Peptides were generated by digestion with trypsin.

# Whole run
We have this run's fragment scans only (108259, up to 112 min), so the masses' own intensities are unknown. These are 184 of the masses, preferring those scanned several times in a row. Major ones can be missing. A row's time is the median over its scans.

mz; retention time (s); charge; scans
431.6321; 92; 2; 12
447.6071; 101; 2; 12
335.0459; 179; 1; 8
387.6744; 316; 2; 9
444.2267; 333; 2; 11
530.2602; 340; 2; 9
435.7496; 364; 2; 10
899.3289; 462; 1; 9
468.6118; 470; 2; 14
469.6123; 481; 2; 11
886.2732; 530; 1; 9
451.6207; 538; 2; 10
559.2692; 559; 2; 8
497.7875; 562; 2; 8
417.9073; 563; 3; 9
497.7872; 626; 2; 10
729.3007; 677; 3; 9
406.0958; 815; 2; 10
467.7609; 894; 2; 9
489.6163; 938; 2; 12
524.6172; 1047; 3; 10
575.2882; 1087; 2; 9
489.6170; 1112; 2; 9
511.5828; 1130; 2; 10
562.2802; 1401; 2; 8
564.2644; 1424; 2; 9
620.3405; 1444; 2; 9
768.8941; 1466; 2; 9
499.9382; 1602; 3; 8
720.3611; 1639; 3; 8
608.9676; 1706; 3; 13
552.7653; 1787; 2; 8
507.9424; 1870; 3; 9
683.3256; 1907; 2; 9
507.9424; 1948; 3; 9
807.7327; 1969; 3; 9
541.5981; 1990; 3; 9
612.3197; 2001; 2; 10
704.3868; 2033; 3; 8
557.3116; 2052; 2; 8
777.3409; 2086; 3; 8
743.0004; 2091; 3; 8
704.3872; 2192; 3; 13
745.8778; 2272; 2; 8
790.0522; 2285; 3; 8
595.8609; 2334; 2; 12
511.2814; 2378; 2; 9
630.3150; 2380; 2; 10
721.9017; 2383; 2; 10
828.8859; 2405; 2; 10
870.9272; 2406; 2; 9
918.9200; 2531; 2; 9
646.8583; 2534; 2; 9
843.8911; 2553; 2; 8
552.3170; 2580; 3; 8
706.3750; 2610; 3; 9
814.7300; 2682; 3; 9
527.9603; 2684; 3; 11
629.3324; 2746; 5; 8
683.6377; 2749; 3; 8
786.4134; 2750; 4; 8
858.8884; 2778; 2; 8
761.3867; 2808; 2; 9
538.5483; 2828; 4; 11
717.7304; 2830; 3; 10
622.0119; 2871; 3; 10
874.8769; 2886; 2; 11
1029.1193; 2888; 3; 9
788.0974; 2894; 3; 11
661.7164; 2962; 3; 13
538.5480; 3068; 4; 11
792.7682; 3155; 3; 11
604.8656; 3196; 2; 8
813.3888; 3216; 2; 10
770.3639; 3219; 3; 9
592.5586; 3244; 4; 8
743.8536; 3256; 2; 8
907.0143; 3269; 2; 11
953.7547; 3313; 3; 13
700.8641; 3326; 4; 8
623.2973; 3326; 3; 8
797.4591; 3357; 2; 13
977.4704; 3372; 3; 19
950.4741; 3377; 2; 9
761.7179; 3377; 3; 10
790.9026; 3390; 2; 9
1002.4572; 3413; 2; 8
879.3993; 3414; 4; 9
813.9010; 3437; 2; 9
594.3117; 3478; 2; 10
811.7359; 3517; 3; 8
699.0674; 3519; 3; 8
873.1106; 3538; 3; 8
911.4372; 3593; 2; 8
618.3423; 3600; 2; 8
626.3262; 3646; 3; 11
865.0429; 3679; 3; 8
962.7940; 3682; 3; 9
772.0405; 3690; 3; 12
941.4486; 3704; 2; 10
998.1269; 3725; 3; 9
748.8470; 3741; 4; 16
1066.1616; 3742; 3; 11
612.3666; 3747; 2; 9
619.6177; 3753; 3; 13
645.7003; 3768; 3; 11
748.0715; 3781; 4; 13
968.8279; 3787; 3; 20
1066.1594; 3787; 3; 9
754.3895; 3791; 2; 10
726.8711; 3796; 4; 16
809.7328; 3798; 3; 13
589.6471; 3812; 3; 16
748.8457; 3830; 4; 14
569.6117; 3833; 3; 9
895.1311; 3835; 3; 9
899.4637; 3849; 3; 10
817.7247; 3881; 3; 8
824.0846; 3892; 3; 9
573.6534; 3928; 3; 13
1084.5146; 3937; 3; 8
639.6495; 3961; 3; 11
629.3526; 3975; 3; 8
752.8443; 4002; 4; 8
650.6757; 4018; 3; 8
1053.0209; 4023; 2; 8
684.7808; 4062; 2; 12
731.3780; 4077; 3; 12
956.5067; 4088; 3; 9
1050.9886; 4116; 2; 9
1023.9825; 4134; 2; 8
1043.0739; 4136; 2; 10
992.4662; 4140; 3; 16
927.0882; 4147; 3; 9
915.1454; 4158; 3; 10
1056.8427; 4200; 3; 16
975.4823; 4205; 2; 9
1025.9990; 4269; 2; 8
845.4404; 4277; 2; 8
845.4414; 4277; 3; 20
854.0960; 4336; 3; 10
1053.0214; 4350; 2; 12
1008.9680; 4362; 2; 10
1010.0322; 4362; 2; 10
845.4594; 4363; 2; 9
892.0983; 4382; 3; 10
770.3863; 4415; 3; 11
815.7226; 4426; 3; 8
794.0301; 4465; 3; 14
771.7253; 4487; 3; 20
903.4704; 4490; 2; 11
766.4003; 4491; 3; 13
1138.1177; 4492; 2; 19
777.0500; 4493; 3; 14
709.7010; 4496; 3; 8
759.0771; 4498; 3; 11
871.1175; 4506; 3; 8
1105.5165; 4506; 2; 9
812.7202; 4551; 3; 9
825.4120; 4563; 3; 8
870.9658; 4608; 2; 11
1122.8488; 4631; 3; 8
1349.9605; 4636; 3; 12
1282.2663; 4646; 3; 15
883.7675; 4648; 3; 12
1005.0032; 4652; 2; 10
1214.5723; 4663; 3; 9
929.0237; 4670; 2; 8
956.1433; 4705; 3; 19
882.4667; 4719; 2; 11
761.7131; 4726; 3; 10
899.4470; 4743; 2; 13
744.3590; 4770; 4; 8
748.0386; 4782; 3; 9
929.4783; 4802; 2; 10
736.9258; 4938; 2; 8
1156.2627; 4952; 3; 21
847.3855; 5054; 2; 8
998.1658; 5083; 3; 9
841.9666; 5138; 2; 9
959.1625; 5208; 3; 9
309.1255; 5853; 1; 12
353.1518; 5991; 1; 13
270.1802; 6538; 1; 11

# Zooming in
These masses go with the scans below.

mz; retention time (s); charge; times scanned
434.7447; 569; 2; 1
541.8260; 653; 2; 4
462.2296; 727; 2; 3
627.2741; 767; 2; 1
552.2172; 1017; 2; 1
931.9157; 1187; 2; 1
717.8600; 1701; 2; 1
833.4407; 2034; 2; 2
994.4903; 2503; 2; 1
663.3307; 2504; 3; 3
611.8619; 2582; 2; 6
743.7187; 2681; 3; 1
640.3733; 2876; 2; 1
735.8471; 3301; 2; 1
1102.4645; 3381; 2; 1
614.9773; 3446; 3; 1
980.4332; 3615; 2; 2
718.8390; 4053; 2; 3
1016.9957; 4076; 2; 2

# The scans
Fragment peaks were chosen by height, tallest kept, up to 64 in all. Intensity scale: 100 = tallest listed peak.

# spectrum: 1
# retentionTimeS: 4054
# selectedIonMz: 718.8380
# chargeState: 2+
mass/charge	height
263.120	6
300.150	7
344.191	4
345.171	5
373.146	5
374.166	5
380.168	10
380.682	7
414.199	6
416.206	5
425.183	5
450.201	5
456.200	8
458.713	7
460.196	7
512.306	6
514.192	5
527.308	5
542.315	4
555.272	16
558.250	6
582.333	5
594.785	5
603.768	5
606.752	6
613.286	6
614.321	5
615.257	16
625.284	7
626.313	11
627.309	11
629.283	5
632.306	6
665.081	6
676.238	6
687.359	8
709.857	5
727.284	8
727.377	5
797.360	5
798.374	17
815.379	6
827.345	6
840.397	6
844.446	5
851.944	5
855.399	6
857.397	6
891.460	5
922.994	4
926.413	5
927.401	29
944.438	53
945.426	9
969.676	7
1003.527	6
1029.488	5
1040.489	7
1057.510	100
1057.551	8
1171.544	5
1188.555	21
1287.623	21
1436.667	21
Peak assignments: 380.17 (y3 +MVM) | 345.17 (b4) | 460.20 (b5 +D) | 815.38 (b9) | 944.44 (b10 +E) | 1057.51 (b11 +I) | 1188.56 (b12 +M) | 1287.62 (b13 +V) | 555.27 (b6-18) | 626.31 (b7-18) | 798.37 (b9-17) | 926.41 (b10-18) | 927.40 (b10-17) | 1040.49 (b11-17) | 1171.54 (b12-17) | 1436.67 (precursor) | 414.20 (int(DIAN))
Peptide candidates:
1) TVGSDIANGEIMVM (almost certain, 99%)

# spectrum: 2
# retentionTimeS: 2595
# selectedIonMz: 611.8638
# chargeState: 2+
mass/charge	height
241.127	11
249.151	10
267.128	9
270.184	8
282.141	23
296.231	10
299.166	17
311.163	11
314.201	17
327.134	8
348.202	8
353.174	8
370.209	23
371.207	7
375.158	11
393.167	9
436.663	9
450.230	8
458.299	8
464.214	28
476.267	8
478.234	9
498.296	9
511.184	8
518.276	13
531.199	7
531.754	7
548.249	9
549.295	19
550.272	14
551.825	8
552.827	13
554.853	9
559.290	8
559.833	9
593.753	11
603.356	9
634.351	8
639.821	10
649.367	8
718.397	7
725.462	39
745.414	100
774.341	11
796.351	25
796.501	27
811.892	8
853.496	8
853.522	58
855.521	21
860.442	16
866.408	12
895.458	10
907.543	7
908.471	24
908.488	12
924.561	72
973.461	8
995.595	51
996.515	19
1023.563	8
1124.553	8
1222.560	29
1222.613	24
Peak assignments: 725.46 (y6) | 796.50 (y7 +A) | 853.52 (y8 +G) | 924.56 (y9 +A) | 995.60 (y10 +A) | 498.30 (y10^2) | 554.85 (y11^2 +L) | 299.17 (b3 +NLA) | 370.21 (b4 +A) | 907.54 (y9-17) | 282.14 (b3-17) | 603.36 (precursor-17^2)
Peptide candidates:
1) NLAAGANPIILR (almost certain, 99%)

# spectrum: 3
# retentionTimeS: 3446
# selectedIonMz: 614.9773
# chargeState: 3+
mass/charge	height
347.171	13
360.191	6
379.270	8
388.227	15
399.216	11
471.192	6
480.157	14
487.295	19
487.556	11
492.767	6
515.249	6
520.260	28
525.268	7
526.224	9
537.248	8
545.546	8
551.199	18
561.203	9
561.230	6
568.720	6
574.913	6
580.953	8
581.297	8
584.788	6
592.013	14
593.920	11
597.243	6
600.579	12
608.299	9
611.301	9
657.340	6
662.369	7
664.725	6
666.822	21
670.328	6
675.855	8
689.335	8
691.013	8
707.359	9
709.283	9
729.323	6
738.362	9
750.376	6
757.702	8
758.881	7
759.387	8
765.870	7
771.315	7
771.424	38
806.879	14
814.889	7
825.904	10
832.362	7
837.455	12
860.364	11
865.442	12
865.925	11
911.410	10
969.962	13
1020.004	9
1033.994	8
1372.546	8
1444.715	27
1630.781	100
Peak assignments: 771.42 (y7) | 520.26 (y9^2 +HM) | 584.79 (y10^2 +E) | 1444.72 (y12 +LY) | 1630.78 (y14 +DA) | 865.44 (y15^2 +V) | 399.22 (b4) | 657.34 (y6-17) | 806.88 (y14-18^2) | 825.90 (b15-18^2)
Peptide candidates:
1) LVDALYEHMPVIESAR (highly likely, 90%)

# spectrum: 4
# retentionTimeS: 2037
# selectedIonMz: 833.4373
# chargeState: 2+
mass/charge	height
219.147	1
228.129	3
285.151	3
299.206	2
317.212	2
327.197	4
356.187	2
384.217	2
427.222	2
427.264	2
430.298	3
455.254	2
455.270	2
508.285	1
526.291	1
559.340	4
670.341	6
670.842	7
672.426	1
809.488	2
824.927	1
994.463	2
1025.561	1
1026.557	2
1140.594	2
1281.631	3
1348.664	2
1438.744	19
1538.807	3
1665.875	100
Peak assignments: 317.21 (y3 +VAK) | 430.30 (y4 +L) | 559.34 (y5 +E) | 672.43 (y6 +I) | 809.49 (y7 +H) | 1025.56 (y9 +SE) | 1140.59 (y10 +D) | 670.34 (y13^2 +GAA) | 1438.74 (y14 +V) | 228.13 (b3 +GAV) | 327.20 (b4 +V) | 384.22 (b5 +G) | 455.25 (b6 +A) | 526.29 (b7 +A) | 994.46 (b11) | 299.21 (y3-18) | 508.29 (b7-18) | 427.26 (a6) | 824.93 (precursor-17^2) | 1665.88 (precursor) | 670.84 (y13^2 isotope)
Peptide candidates:
1) GAVVGAADSEHIELVAK (almost certain, 99%)

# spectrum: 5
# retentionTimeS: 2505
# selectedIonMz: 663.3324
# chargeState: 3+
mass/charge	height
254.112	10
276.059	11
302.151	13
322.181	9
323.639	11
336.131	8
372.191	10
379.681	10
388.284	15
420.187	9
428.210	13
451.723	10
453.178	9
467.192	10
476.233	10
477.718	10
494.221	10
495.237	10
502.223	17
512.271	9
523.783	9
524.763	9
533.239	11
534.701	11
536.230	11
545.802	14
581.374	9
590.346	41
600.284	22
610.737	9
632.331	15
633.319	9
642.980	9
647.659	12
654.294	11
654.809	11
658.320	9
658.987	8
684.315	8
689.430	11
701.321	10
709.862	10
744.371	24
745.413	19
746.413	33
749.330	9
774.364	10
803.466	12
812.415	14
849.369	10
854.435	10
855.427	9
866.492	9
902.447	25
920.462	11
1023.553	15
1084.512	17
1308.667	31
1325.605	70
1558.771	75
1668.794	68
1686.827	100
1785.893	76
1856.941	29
Peak assignments: 388.28 (y3 +KLK) | 590.35 (y5 +SD) | 689.43 (y6 +V) | 803.47 (y7 +N) | 1023.55 (y9 +GY) | 512.27 (y9^2) | 744.37 (y13^2) | 1558.77 (y14 +A) | 1686.83 (y15 +Q) | 1785.89 (y16 +V) | 1856.94 (y17 +A) | 302.15 (b3 +MAV) | 701.32 (b7) | 1668.79 (y15-18) | 920.46 (y17-17^2) | 684.32 (b7-17)
Peptide candidates:
1) MAVQAAETYGYNVSDKLK (almost certain, 99%)

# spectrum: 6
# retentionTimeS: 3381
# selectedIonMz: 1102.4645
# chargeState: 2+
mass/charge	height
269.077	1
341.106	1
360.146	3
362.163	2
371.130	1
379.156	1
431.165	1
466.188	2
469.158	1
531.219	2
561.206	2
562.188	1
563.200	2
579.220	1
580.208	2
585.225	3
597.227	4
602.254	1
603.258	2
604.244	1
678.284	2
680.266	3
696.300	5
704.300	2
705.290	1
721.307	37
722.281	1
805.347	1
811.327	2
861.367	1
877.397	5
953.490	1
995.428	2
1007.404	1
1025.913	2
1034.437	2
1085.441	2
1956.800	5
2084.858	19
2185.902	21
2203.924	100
Peak assignments: 362.16 (y4) | 721.31 (y7 +PFD) | 877.40 (y9 +GV) | 379.16 (b3 +QSY) | 466.19 (b4 +S) | 597.23 (b5 +M) | 696.30 (b6 +V) | 811.33 (b7 +D) | 1956.80 (b17) | 1007.40 (b18^2 +G) | 2084.86 (b19 +A) | 861.37 (y16-17^2) | 579.22 (b5-18) | 580.21 (b5-17) | 678.28 (b6-18) | 602.25 (int(PFDNGA))
Peptide candidates:
1) QSYSMVDDTHYGVPFDNGAT (almost certain, 99%)

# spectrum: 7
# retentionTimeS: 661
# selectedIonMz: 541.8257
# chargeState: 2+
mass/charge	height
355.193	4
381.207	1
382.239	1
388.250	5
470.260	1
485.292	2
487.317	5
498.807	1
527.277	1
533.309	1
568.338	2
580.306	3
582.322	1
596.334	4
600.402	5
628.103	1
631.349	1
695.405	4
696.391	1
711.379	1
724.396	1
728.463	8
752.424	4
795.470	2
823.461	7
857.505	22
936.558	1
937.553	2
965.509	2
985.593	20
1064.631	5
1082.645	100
Peak assignments: 388.25 (y4) | 487.32 (y5 +V) | 600.40 (y6 +L) | 728.46 (y7 +Q) | 857.51 (y8 +E) | 985.59 (y9 +K) | 355.19 (b3 +PKE) | 596.33 (b5 +QL) | 695.41 (b6 +V) | 752.42 (b7 +G) | 823.46 (b8 +A) | 936.56 (b9 +I) | 568.34 (a5) | 795.47 (a8) | 533.31 (precursor-17^2) | 1082.65 (precursor) | 470.26 (int(EQLV))
Peptide candidates:
1) PKEQLVGAIK (almost certain, 99%)

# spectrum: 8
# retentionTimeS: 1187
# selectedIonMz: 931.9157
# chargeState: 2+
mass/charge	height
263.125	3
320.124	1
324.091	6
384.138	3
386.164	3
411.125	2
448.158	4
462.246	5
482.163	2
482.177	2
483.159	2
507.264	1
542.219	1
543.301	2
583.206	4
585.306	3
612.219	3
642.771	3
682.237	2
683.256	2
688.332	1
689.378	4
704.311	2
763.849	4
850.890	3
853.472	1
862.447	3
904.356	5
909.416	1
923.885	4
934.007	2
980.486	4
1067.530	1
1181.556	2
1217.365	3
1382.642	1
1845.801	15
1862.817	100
Peak assignments: 462.25 (y4) | 980.49 (y8) | 1181.56 (y10 +NS) | 324.09 (b2 +YC[Carbamidomethyl]) | 411.13 (b3 +S) | 482.16 (b4 +A) | 682.24 (b6 +EA) | 543.30 (y5-18)
Peptide candidates:
1) YC[Carbamidomethyl]SAEANSQYQVDTVK (highly likely, 90%)

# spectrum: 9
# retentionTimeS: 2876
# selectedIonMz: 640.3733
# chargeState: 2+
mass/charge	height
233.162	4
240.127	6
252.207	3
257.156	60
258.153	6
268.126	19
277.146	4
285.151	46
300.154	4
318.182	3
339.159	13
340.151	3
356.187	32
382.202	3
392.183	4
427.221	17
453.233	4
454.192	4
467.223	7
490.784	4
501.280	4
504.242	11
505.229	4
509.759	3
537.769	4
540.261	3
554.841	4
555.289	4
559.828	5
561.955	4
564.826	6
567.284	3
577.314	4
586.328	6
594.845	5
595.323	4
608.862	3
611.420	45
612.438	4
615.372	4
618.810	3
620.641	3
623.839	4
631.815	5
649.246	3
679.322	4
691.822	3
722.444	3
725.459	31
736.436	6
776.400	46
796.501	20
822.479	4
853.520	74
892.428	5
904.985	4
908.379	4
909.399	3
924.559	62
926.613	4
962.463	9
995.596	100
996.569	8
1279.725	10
Compared with scan 2, this peptide measures about 57.02 Da heavier. Shared peaks include that scan's y6, y7, y8, y9, y10 and y11^2. Shifted by that mass: scan 2's b3 to 356.19, b4 to 427.22.
Peak assignments: 611.42 (y5) | 725.46 (y6 +N) | 796.50 (y7 +A) | 853.52 (y8 +G) | 924.56 (y9 +A) | 995.60 (y10 +A) | 554.84 (y11^2 +L) | 285.15 (b2 +[Carbamidomethyl]-NL) | 356.19 (b3 +A) | 427.22 (b4 +A) | 555.29 (b6 +GA) | 268.13 (b2-17) | 339.16 (b3-17) | 467.22 (b5-17) | 257.16 (a2)
Peptide candidates:
1) [Carbamidomethyl]-NLAAGANPIILR (about even, 55%)
2) another sequence or form (about even, 45%)

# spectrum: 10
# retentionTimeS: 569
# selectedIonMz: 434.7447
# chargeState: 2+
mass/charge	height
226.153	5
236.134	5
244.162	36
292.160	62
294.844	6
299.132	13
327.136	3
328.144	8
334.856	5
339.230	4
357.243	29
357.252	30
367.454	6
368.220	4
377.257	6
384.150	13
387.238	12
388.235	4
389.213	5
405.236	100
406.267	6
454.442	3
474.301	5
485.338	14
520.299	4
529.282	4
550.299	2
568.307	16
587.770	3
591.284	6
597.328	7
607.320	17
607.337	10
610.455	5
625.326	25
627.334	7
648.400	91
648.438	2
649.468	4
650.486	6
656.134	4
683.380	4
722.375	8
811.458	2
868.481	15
Peak assignments: 244.16 (y2 +PK) | 357.24 (y3 +L) | 485.34 (y4 +K) | 648.40 (y5 +Y) | 811.46 (y6 +Y) | 384.15 (b3 +GYY) | 625.33 (b5 +KL) | 722.38 (b6 +P) | 226.15 (y2-18) | 607.32 (b5-18) | 597.33 (a5) | 868.48 (precursor) | 568.31 (int(YYKL))
Peptide candidates:
1) GYYKLPK (almost certain, 99%)

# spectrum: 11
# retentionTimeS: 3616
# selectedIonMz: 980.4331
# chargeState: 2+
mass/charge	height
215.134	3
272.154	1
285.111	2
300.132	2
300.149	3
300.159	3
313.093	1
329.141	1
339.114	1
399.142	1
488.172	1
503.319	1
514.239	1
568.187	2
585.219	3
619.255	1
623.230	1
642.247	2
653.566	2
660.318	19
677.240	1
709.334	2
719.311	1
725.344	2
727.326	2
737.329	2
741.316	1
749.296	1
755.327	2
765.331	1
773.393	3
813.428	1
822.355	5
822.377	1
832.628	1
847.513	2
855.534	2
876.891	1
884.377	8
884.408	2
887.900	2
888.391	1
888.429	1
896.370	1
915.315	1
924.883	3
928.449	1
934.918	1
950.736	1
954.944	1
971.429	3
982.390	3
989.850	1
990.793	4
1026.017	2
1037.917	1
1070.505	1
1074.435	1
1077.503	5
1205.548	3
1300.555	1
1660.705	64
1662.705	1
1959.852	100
Peak assignments: 660.32 (y6) | 773.39 (y7 +I) | 888.43 (y8 +D) | 1205.55 (y11 +EGM) | 1660.71 (y15) | 300.16 (b3 +GEI) | 755.33 (b7) | 884.38 (b8 +E) | 1300.56 (b12) | 822.36 (y15-17^2) | 737.33 (b7-18) | 971.43 (precursor-18^2) | 1959.85 (precursor) | 642.25 (int(PDGWEG))
Peptide candidates:
1) GEIPDGWEGMDIGPETEK (highly likely, 90%)

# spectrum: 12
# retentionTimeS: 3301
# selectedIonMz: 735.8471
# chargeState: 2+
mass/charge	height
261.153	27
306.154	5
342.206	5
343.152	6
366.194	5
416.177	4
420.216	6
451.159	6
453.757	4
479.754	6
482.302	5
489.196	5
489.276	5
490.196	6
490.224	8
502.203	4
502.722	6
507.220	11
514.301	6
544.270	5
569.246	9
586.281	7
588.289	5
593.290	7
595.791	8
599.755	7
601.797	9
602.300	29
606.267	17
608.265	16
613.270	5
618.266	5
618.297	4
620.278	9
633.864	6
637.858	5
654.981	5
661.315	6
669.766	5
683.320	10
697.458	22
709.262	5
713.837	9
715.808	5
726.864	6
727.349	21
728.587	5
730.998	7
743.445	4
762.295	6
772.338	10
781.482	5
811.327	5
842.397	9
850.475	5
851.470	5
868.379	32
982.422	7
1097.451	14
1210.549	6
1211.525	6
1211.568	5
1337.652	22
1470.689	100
Peak assignments: 507.22 (y4) | 608.27 (y5 +T) | 868.38 (y7 +PY) | 982.42 (y8 +N) | 1097.45 (y9 +D) | 1210.55 (y10 +L) | 489.28 (b4) | 601.80 (b10^2) | 683.32 (b11^2 +Y) | 586.28 (b5-17) | 593.29 (b10-17^2) | 1470.69 (precursor)
Peptide candidates:
1) FLLDNPYTHTYS (almost certain, 99%)

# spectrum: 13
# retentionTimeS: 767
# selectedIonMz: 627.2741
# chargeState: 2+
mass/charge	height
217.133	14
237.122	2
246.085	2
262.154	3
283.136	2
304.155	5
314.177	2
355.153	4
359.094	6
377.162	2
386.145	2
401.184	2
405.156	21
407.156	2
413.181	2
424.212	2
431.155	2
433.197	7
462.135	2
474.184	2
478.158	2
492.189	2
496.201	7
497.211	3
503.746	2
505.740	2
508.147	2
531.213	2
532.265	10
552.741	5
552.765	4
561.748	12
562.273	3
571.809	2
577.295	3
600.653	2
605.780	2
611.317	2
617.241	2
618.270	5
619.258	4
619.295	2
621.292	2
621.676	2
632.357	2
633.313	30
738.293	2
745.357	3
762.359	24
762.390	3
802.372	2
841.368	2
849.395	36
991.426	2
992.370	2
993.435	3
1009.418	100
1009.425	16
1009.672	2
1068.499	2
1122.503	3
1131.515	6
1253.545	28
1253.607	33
Peak assignments: 304.16 (y2 +ER) | 433.20 (y3 +E) | 532.27 (y4 +V) | 633.31 (y5 +T) | 762.36 (y6 +E) | 849.40 (y7 +S) | 1009.43 (y8 +C[Carbamidomethyl]) | 1122.50 (y9 +I) | 561.75 (y9^2) | 405.16 (b3 +MIC[Carbamidomethyl]) | 492.19 (b4 +S) | 991.43 (y8-18) | 992.37 (y8-17) | 496.20 (y8-18^2) | 552.74 (y9-18^2) | 474.18 (b4-18) | 217.13 (a2) | 377.16 (a3) | 618.27 (precursor-18^2) | 478.16 (int(C[Carbamidomethyl]SET))
Peptide candidates:
1) MIC[Carbamidomethyl]SETVEER (almost certain, 99%)

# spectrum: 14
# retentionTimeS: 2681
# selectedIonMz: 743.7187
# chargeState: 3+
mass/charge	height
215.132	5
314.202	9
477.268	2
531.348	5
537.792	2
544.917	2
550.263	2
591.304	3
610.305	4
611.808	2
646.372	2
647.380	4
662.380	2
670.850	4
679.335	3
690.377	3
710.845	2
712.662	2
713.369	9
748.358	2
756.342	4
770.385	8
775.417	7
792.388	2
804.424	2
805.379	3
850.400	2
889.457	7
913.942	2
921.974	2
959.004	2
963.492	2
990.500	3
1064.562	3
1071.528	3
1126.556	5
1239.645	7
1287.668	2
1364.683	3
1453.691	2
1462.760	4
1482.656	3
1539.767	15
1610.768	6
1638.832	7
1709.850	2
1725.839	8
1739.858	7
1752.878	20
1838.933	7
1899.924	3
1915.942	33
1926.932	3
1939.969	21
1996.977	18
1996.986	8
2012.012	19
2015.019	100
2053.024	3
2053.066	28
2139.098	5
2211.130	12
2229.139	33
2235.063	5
Peak assignments: 531.35 (y5) | 646.37 (y6 +D) | 775.42 (y7 +E) | 889.46 (y8 +N) | 990.50 (y9 +T) | 713.37 (y13^2) | 1539.77 (y14 +N) | 770.39 (y14^2) | 1638.83 (y15 +V) | 1752.88 (y16 +N) | 1915.94 (y17 +Y) | 2015.02 (y18 +V) | 1064.56 (y19^2 +I) | 314.20 (b3 +TIV) | 477.27 (b4 +Y) | 591.30 (b5 +N) | 690.38 (b6 +V) | 804.42 (b7 +N) | 1126.56 (b10 +HQG) | 1239.65 (b11 +L) | 670.85 (b12^2 +T) | 792.39 (b14^2 +NE) | 913.94 (b16^2 +DK) | 1939.97 (b17 +I) | 2053.07 (b18 +I) | 1996.99 (y18-18) | 611.81 (b11-17^2) | 662.38 (a6) | 2229.14 (precursor)
Peptide candidates:
1) TIVYNVNHQGLTNEDKIISA (almost certain, 99%)

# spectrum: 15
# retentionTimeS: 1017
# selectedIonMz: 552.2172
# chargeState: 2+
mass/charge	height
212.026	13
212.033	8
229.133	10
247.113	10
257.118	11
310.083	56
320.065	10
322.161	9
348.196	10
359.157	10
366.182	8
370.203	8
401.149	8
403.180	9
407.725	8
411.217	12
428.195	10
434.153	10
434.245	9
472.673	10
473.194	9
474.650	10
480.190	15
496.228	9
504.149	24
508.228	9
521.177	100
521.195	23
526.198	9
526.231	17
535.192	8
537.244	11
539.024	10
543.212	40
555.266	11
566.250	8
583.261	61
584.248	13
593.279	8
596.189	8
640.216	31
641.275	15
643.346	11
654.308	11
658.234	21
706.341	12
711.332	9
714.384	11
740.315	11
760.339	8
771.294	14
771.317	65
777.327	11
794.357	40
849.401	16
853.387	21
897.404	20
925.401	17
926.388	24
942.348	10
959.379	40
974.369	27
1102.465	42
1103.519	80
Peak assignments: 310.08 (y2 +MC[Carbamidomethyl]) | 521.18 (y4 +PN) | 658.23 (y5 +H) | 771.32 (y6 +I) | 959.38 (y8 +GM) | 480.19 (y8^2) | 583.26 (b6) | 794.36 (b8 +PN) | 925.40 (b9 +M) | 504.15 (y4-17) | 942.35 (y8-17) | 428.20 (b5-18) | 777.33 (b8-17) | 555.27 (a6) | 543.21 (precursor-18^2) | 348.20 (int(IHP))
Peptide candidates:
1) GSGMIHPNMC[Carbamidomethyl] (almost certain, 99%)

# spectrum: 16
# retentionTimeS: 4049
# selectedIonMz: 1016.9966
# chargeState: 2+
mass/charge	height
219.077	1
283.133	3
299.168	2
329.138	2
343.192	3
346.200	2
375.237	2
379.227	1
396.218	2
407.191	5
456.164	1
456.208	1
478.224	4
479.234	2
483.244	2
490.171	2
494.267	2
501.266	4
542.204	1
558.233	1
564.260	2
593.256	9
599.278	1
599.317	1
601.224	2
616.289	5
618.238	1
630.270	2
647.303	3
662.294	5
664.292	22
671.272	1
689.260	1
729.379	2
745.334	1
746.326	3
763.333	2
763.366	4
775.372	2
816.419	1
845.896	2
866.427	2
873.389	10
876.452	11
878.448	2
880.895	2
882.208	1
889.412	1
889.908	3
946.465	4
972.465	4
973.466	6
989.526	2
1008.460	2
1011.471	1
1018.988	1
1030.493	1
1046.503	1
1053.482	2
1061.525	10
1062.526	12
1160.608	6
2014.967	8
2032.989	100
Peak assignments: 407.19 (y3 +MEK) | 478.22 (y4 +A) | 593.26 (y5 +D) | 664.29 (y6 +A) | 763.37 (y7 +V) | 876.45 (y8 +L) | 1061.53 (y10 +GQ) | 1160.61 (y11 +V) | 845.90 (y16^2) | 889.41 (y17^2 +S) | 343.19 (b4) | 501.27 (b6 +AS) | 616.29 (b7 +D) | 745.33 (b8 +E) | 873.39 (b9 +Q) | 972.47 (b10 +V) | 746.33 (y7-17) | 880.90 (y17-17^2) | 396.22 (b5-18) | 483.24 (b6-18) | 1011.47 (b11-18) | 1008.46 (precursor-17^2) | 299.17 (int(GQL)) | 889.91 (y17^2 isotope) | 1062.53 (y10 isotope)
Peptide candidates:
1) AAISASDEQVGQLVADAMEK (almost certain, 99%)

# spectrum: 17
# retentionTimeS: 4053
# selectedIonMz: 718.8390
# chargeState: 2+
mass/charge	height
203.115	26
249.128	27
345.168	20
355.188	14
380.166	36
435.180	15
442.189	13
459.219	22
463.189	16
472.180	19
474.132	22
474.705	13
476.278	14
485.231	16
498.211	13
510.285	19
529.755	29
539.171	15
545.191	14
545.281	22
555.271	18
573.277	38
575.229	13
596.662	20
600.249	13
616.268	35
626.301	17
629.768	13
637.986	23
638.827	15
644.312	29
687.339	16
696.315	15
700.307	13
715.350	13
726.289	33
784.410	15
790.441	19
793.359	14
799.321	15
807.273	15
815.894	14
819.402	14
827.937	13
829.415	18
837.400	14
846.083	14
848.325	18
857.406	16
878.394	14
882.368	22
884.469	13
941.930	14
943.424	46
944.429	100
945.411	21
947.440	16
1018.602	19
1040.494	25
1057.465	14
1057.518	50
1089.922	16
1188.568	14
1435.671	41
Same precursor as scan 1 and at about the same time. The peaks in common include scan 1's b10, b11, b12 and y3.
Peak assignments: 249.13 (y2 +VM) | 380.17 (y3 +M) | 793.36 (y7) | 573.28 (b6) | 944.43 (b10) | 1057.52 (b11 +I) | 1188.57 (b12 +M) | 442.19 (b5-18) | 555.27 (b6-18) | 1040.49 (b11-17)
Peptide candidates:
1) TVGSDIANGEIMVM (more likely than not, 75%)
2) another sequence or form (less likely, 25%)

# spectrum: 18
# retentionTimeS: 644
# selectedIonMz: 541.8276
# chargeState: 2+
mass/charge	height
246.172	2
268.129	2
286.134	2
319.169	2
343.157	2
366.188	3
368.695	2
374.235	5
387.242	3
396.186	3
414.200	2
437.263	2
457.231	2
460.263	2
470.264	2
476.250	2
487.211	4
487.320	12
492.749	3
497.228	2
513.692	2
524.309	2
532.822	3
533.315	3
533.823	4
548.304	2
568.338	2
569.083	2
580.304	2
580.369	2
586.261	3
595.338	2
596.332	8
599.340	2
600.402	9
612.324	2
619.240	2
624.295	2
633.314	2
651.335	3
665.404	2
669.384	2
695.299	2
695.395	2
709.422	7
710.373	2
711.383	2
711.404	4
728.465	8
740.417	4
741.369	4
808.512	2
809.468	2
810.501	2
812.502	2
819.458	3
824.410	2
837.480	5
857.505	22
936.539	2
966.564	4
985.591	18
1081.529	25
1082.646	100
Same precursor as scan 7 and at about the same time. Shared peaks include that scan's b5, b6, b9, y5, y6, y7, y8 and y9.
Peak assignments: 487.32 (y5) | 600.40 (y6 +L) | 728.47 (y7 +Q) | 857.51 (y8 +E) | 985.59 (y9 +K) | 596.33 (b5) | 695.40 (b6 +V) | 936.54 (b9 +GAI) | 460.26 (b9-17^2) | 568.34 (a5) | 532.82 (precursor-18^2) | 533.32 (precursor-17^2) | 1082.65 (precursor)
Peptide candidates:
1) PKEQLVGAIK (almost certain, 99%)

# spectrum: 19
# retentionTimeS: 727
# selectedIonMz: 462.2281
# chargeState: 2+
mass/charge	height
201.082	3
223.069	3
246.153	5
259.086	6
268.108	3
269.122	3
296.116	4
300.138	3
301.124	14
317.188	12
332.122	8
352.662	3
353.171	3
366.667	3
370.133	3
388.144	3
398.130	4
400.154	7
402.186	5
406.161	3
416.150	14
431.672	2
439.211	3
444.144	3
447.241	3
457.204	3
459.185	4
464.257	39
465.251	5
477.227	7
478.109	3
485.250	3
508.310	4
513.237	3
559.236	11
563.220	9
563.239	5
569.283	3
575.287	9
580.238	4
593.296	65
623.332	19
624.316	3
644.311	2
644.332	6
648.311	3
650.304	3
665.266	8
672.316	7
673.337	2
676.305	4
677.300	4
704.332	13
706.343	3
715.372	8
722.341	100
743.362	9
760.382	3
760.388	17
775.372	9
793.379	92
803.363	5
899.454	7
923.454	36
Peak assignments: 508.31 (y4) | 623.33 (y5 +D) | 760.39 (y6 +H) | 301.12 (b2 +YH) | 416.15 (b3 +D) | 563.22 (b4 +F) | 676.31 (b5 +L) | 743.36 (y6-17) | 923.45 (precursor)
Peptide candidates:
1) YHDFLTK (highly likely, 90%)

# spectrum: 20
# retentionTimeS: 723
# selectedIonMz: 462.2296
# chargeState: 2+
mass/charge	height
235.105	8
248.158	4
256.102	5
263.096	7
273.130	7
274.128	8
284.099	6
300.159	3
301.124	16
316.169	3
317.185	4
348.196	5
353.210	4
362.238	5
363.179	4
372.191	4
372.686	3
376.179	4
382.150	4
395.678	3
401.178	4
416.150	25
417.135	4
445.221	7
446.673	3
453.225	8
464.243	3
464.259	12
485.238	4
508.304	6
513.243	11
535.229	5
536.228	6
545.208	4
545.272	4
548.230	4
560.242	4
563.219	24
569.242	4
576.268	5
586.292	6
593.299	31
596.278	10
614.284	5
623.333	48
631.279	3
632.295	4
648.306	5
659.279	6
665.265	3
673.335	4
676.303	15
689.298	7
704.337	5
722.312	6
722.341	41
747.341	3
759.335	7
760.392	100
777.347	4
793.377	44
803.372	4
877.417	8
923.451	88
Same precursor as scan 19 and at about the same time. Recurring here: scan 19's b2, b3, b4, b5, y4, y5 and y6.
Peak assignments: 248.16 (y2 +TK) | 508.30 (y4 +FL) | 623.33 (y5 +D) | 760.39 (y6 +H) | 301.12 (b2 +YH) | 416.15 (b3 +D) | 563.22 (b4 +F) | 676.30 (b5 +L) | 777.35 (b6 +T) | 372.19 (y6-17^2) | 545.21 (b4-18) | 759.34 (b6-18) | 273.13 (a2) | 535.23 (a4) | 648.31 (a5) | 453.23 (precursor-18^2) | 923.45 (precursor) | 513.24 (int(HDFL))
Peptide candidates:
1) YHDFLTK (almost certain, 99%)

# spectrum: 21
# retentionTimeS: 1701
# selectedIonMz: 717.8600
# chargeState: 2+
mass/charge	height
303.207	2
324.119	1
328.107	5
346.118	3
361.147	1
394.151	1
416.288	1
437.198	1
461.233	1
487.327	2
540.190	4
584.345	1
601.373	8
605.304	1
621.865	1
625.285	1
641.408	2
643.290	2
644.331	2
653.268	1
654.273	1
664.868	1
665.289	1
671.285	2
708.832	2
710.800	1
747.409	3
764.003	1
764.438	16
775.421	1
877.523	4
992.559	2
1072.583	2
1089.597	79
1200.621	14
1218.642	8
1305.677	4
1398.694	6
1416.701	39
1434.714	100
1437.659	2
Peak assignments: 487.33 (y4) | 601.37 (y5 +N) | 764.44 (y6 +Y) | 877.52 (y7 +I) | 992.56 (y8 +D) | 1089.60 (y9 +P) | 1218.64 (y10 +E) | 1305.68 (y11 +S) | 346.12 (b3 +ESE) | 671.29 (b6 +PDI) | 584.35 (y5-17) | 747.41 (y6-17) | 1072.58 (y9-17) | 1200.62 (y10-18) | 644.33 (y11-18^2) | 540.19 (b5-18) | 653.27 (b6-18) | 643.29 (a6) | 1434.71 (precursor)
Peptide candidates:
1) ESEPDIYNAIKR (almost certain, 99%)

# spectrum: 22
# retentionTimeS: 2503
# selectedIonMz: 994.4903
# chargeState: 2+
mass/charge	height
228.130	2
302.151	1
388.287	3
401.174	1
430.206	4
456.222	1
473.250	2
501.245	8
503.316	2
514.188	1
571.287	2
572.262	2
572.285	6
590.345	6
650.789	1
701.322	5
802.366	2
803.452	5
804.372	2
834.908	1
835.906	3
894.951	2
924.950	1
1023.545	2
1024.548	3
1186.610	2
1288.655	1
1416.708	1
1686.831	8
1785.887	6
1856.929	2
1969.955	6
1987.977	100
The same neutral mass as scan 5, in a different charge state and at about the same time. Shared peaks include scan 5's b7, y3, y5, y7, y9, y15, y16 and y17.
Peak assignments: 388.29 (y3 +KLK) | 503.32 (y4 +D) | 590.35 (y5 +S) | 803.45 (y7 +NV) | 1023.55 (y9 +GY) | 1186.61 (y10 +Y) | 1416.71 (y12 +ET) | 1686.83 (y15 +QAA) | 1785.89 (y16 +V) | 1856.93 (y17 +A) | 302.15 (b3 +MAV) | 430.21 (b4 +Q) | 501.25 (b5 +A) | 572.29 (b6 +A) | 701.32 (b7 +E) | 802.37 (b8 +T) | 834.91 (y15-18^2) | 473.25 (a5)
Peptide candidates:
1) MAVQAAETYGYNVSDKLK (almost certain, 99%)

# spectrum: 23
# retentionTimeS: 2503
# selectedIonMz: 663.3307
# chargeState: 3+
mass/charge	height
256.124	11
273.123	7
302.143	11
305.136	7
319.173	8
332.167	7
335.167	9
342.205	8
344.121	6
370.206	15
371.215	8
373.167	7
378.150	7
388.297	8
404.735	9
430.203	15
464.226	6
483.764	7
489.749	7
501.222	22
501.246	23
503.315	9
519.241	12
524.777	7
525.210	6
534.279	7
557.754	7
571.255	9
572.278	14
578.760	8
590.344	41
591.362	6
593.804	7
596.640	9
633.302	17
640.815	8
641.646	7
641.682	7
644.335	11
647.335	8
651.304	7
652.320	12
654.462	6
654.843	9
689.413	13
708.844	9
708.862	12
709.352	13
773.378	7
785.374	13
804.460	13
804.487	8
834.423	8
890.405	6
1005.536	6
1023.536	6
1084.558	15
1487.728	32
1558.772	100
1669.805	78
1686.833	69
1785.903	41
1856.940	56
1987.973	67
Same neutral mass as scan 22, in a different charge state and at about the same time. Recurring here: scan 22's b6, y3, y4, y5, y9, y15, y16 and y17.
Peak assignments: 388.30 (y3 +KLK) | 503.32 (y4 +D) | 590.34 (y5 +S) | 689.41 (y6 +V) | 483.76 (y8^2 +YN) | 1023.54 (y9 +G) | 593.80 (y10^2 +Y) | 644.34 (y11^2 +T) | 708.86 (y12^2 +E) | 1487.73 (y13 +A) | 1558.77 (y14 +A) | 1686.83 (y15 +Q) | 1785.90 (y16 +V) | 1856.94 (y17 +A) | 430.20 (b4) | 501.25 (b5 +A) | 572.28 (b6 +A) | 1005.54 (y9-18) | 1669.81 (y15-17) | 1987.97 (precursor) | 370.21 (int(AVQA)) | 373.17 (int(AAET))
Peptide candidates:
1) MAVQAAETYGYNVSDKLK (almost certain, 99%)

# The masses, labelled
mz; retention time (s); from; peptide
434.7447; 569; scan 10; GYYKLPK
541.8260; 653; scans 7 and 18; PKEQLVGAIK
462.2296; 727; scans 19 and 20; YHDFLTK
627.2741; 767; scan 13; MIC[Carbamidomethyl]SETVEER
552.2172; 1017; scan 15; GSGMIHPNMC[Carbamidomethyl]
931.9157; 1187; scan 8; YC[Carbamidomethyl]SAEANSQYQVDTVK
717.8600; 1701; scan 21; ESEPDIYNAIKR
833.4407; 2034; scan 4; GAVVGAADSEHIELVAK
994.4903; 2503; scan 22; MAVQAAETYGYNVSDKLK
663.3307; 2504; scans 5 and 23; MAVQAAETYGYNVSDKLK
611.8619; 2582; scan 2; NLAAGANPIILR
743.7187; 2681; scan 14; TIVYNVNHQGLTNEDKIISA
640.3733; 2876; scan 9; [Carbamidomethyl]-NLAAGANPIILR (uncertain)
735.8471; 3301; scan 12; FLLDNPYTHTYS
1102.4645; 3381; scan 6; QSYSMVDDTHYGVPFDNGAT
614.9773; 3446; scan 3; LVDALYEHMPVIESAR
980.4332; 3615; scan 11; GEIPDGWEGMDIGPETEK
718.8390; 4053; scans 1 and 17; TVGSDIANGEIMVM
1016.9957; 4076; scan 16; AAISASDEQVGQLVADAMEK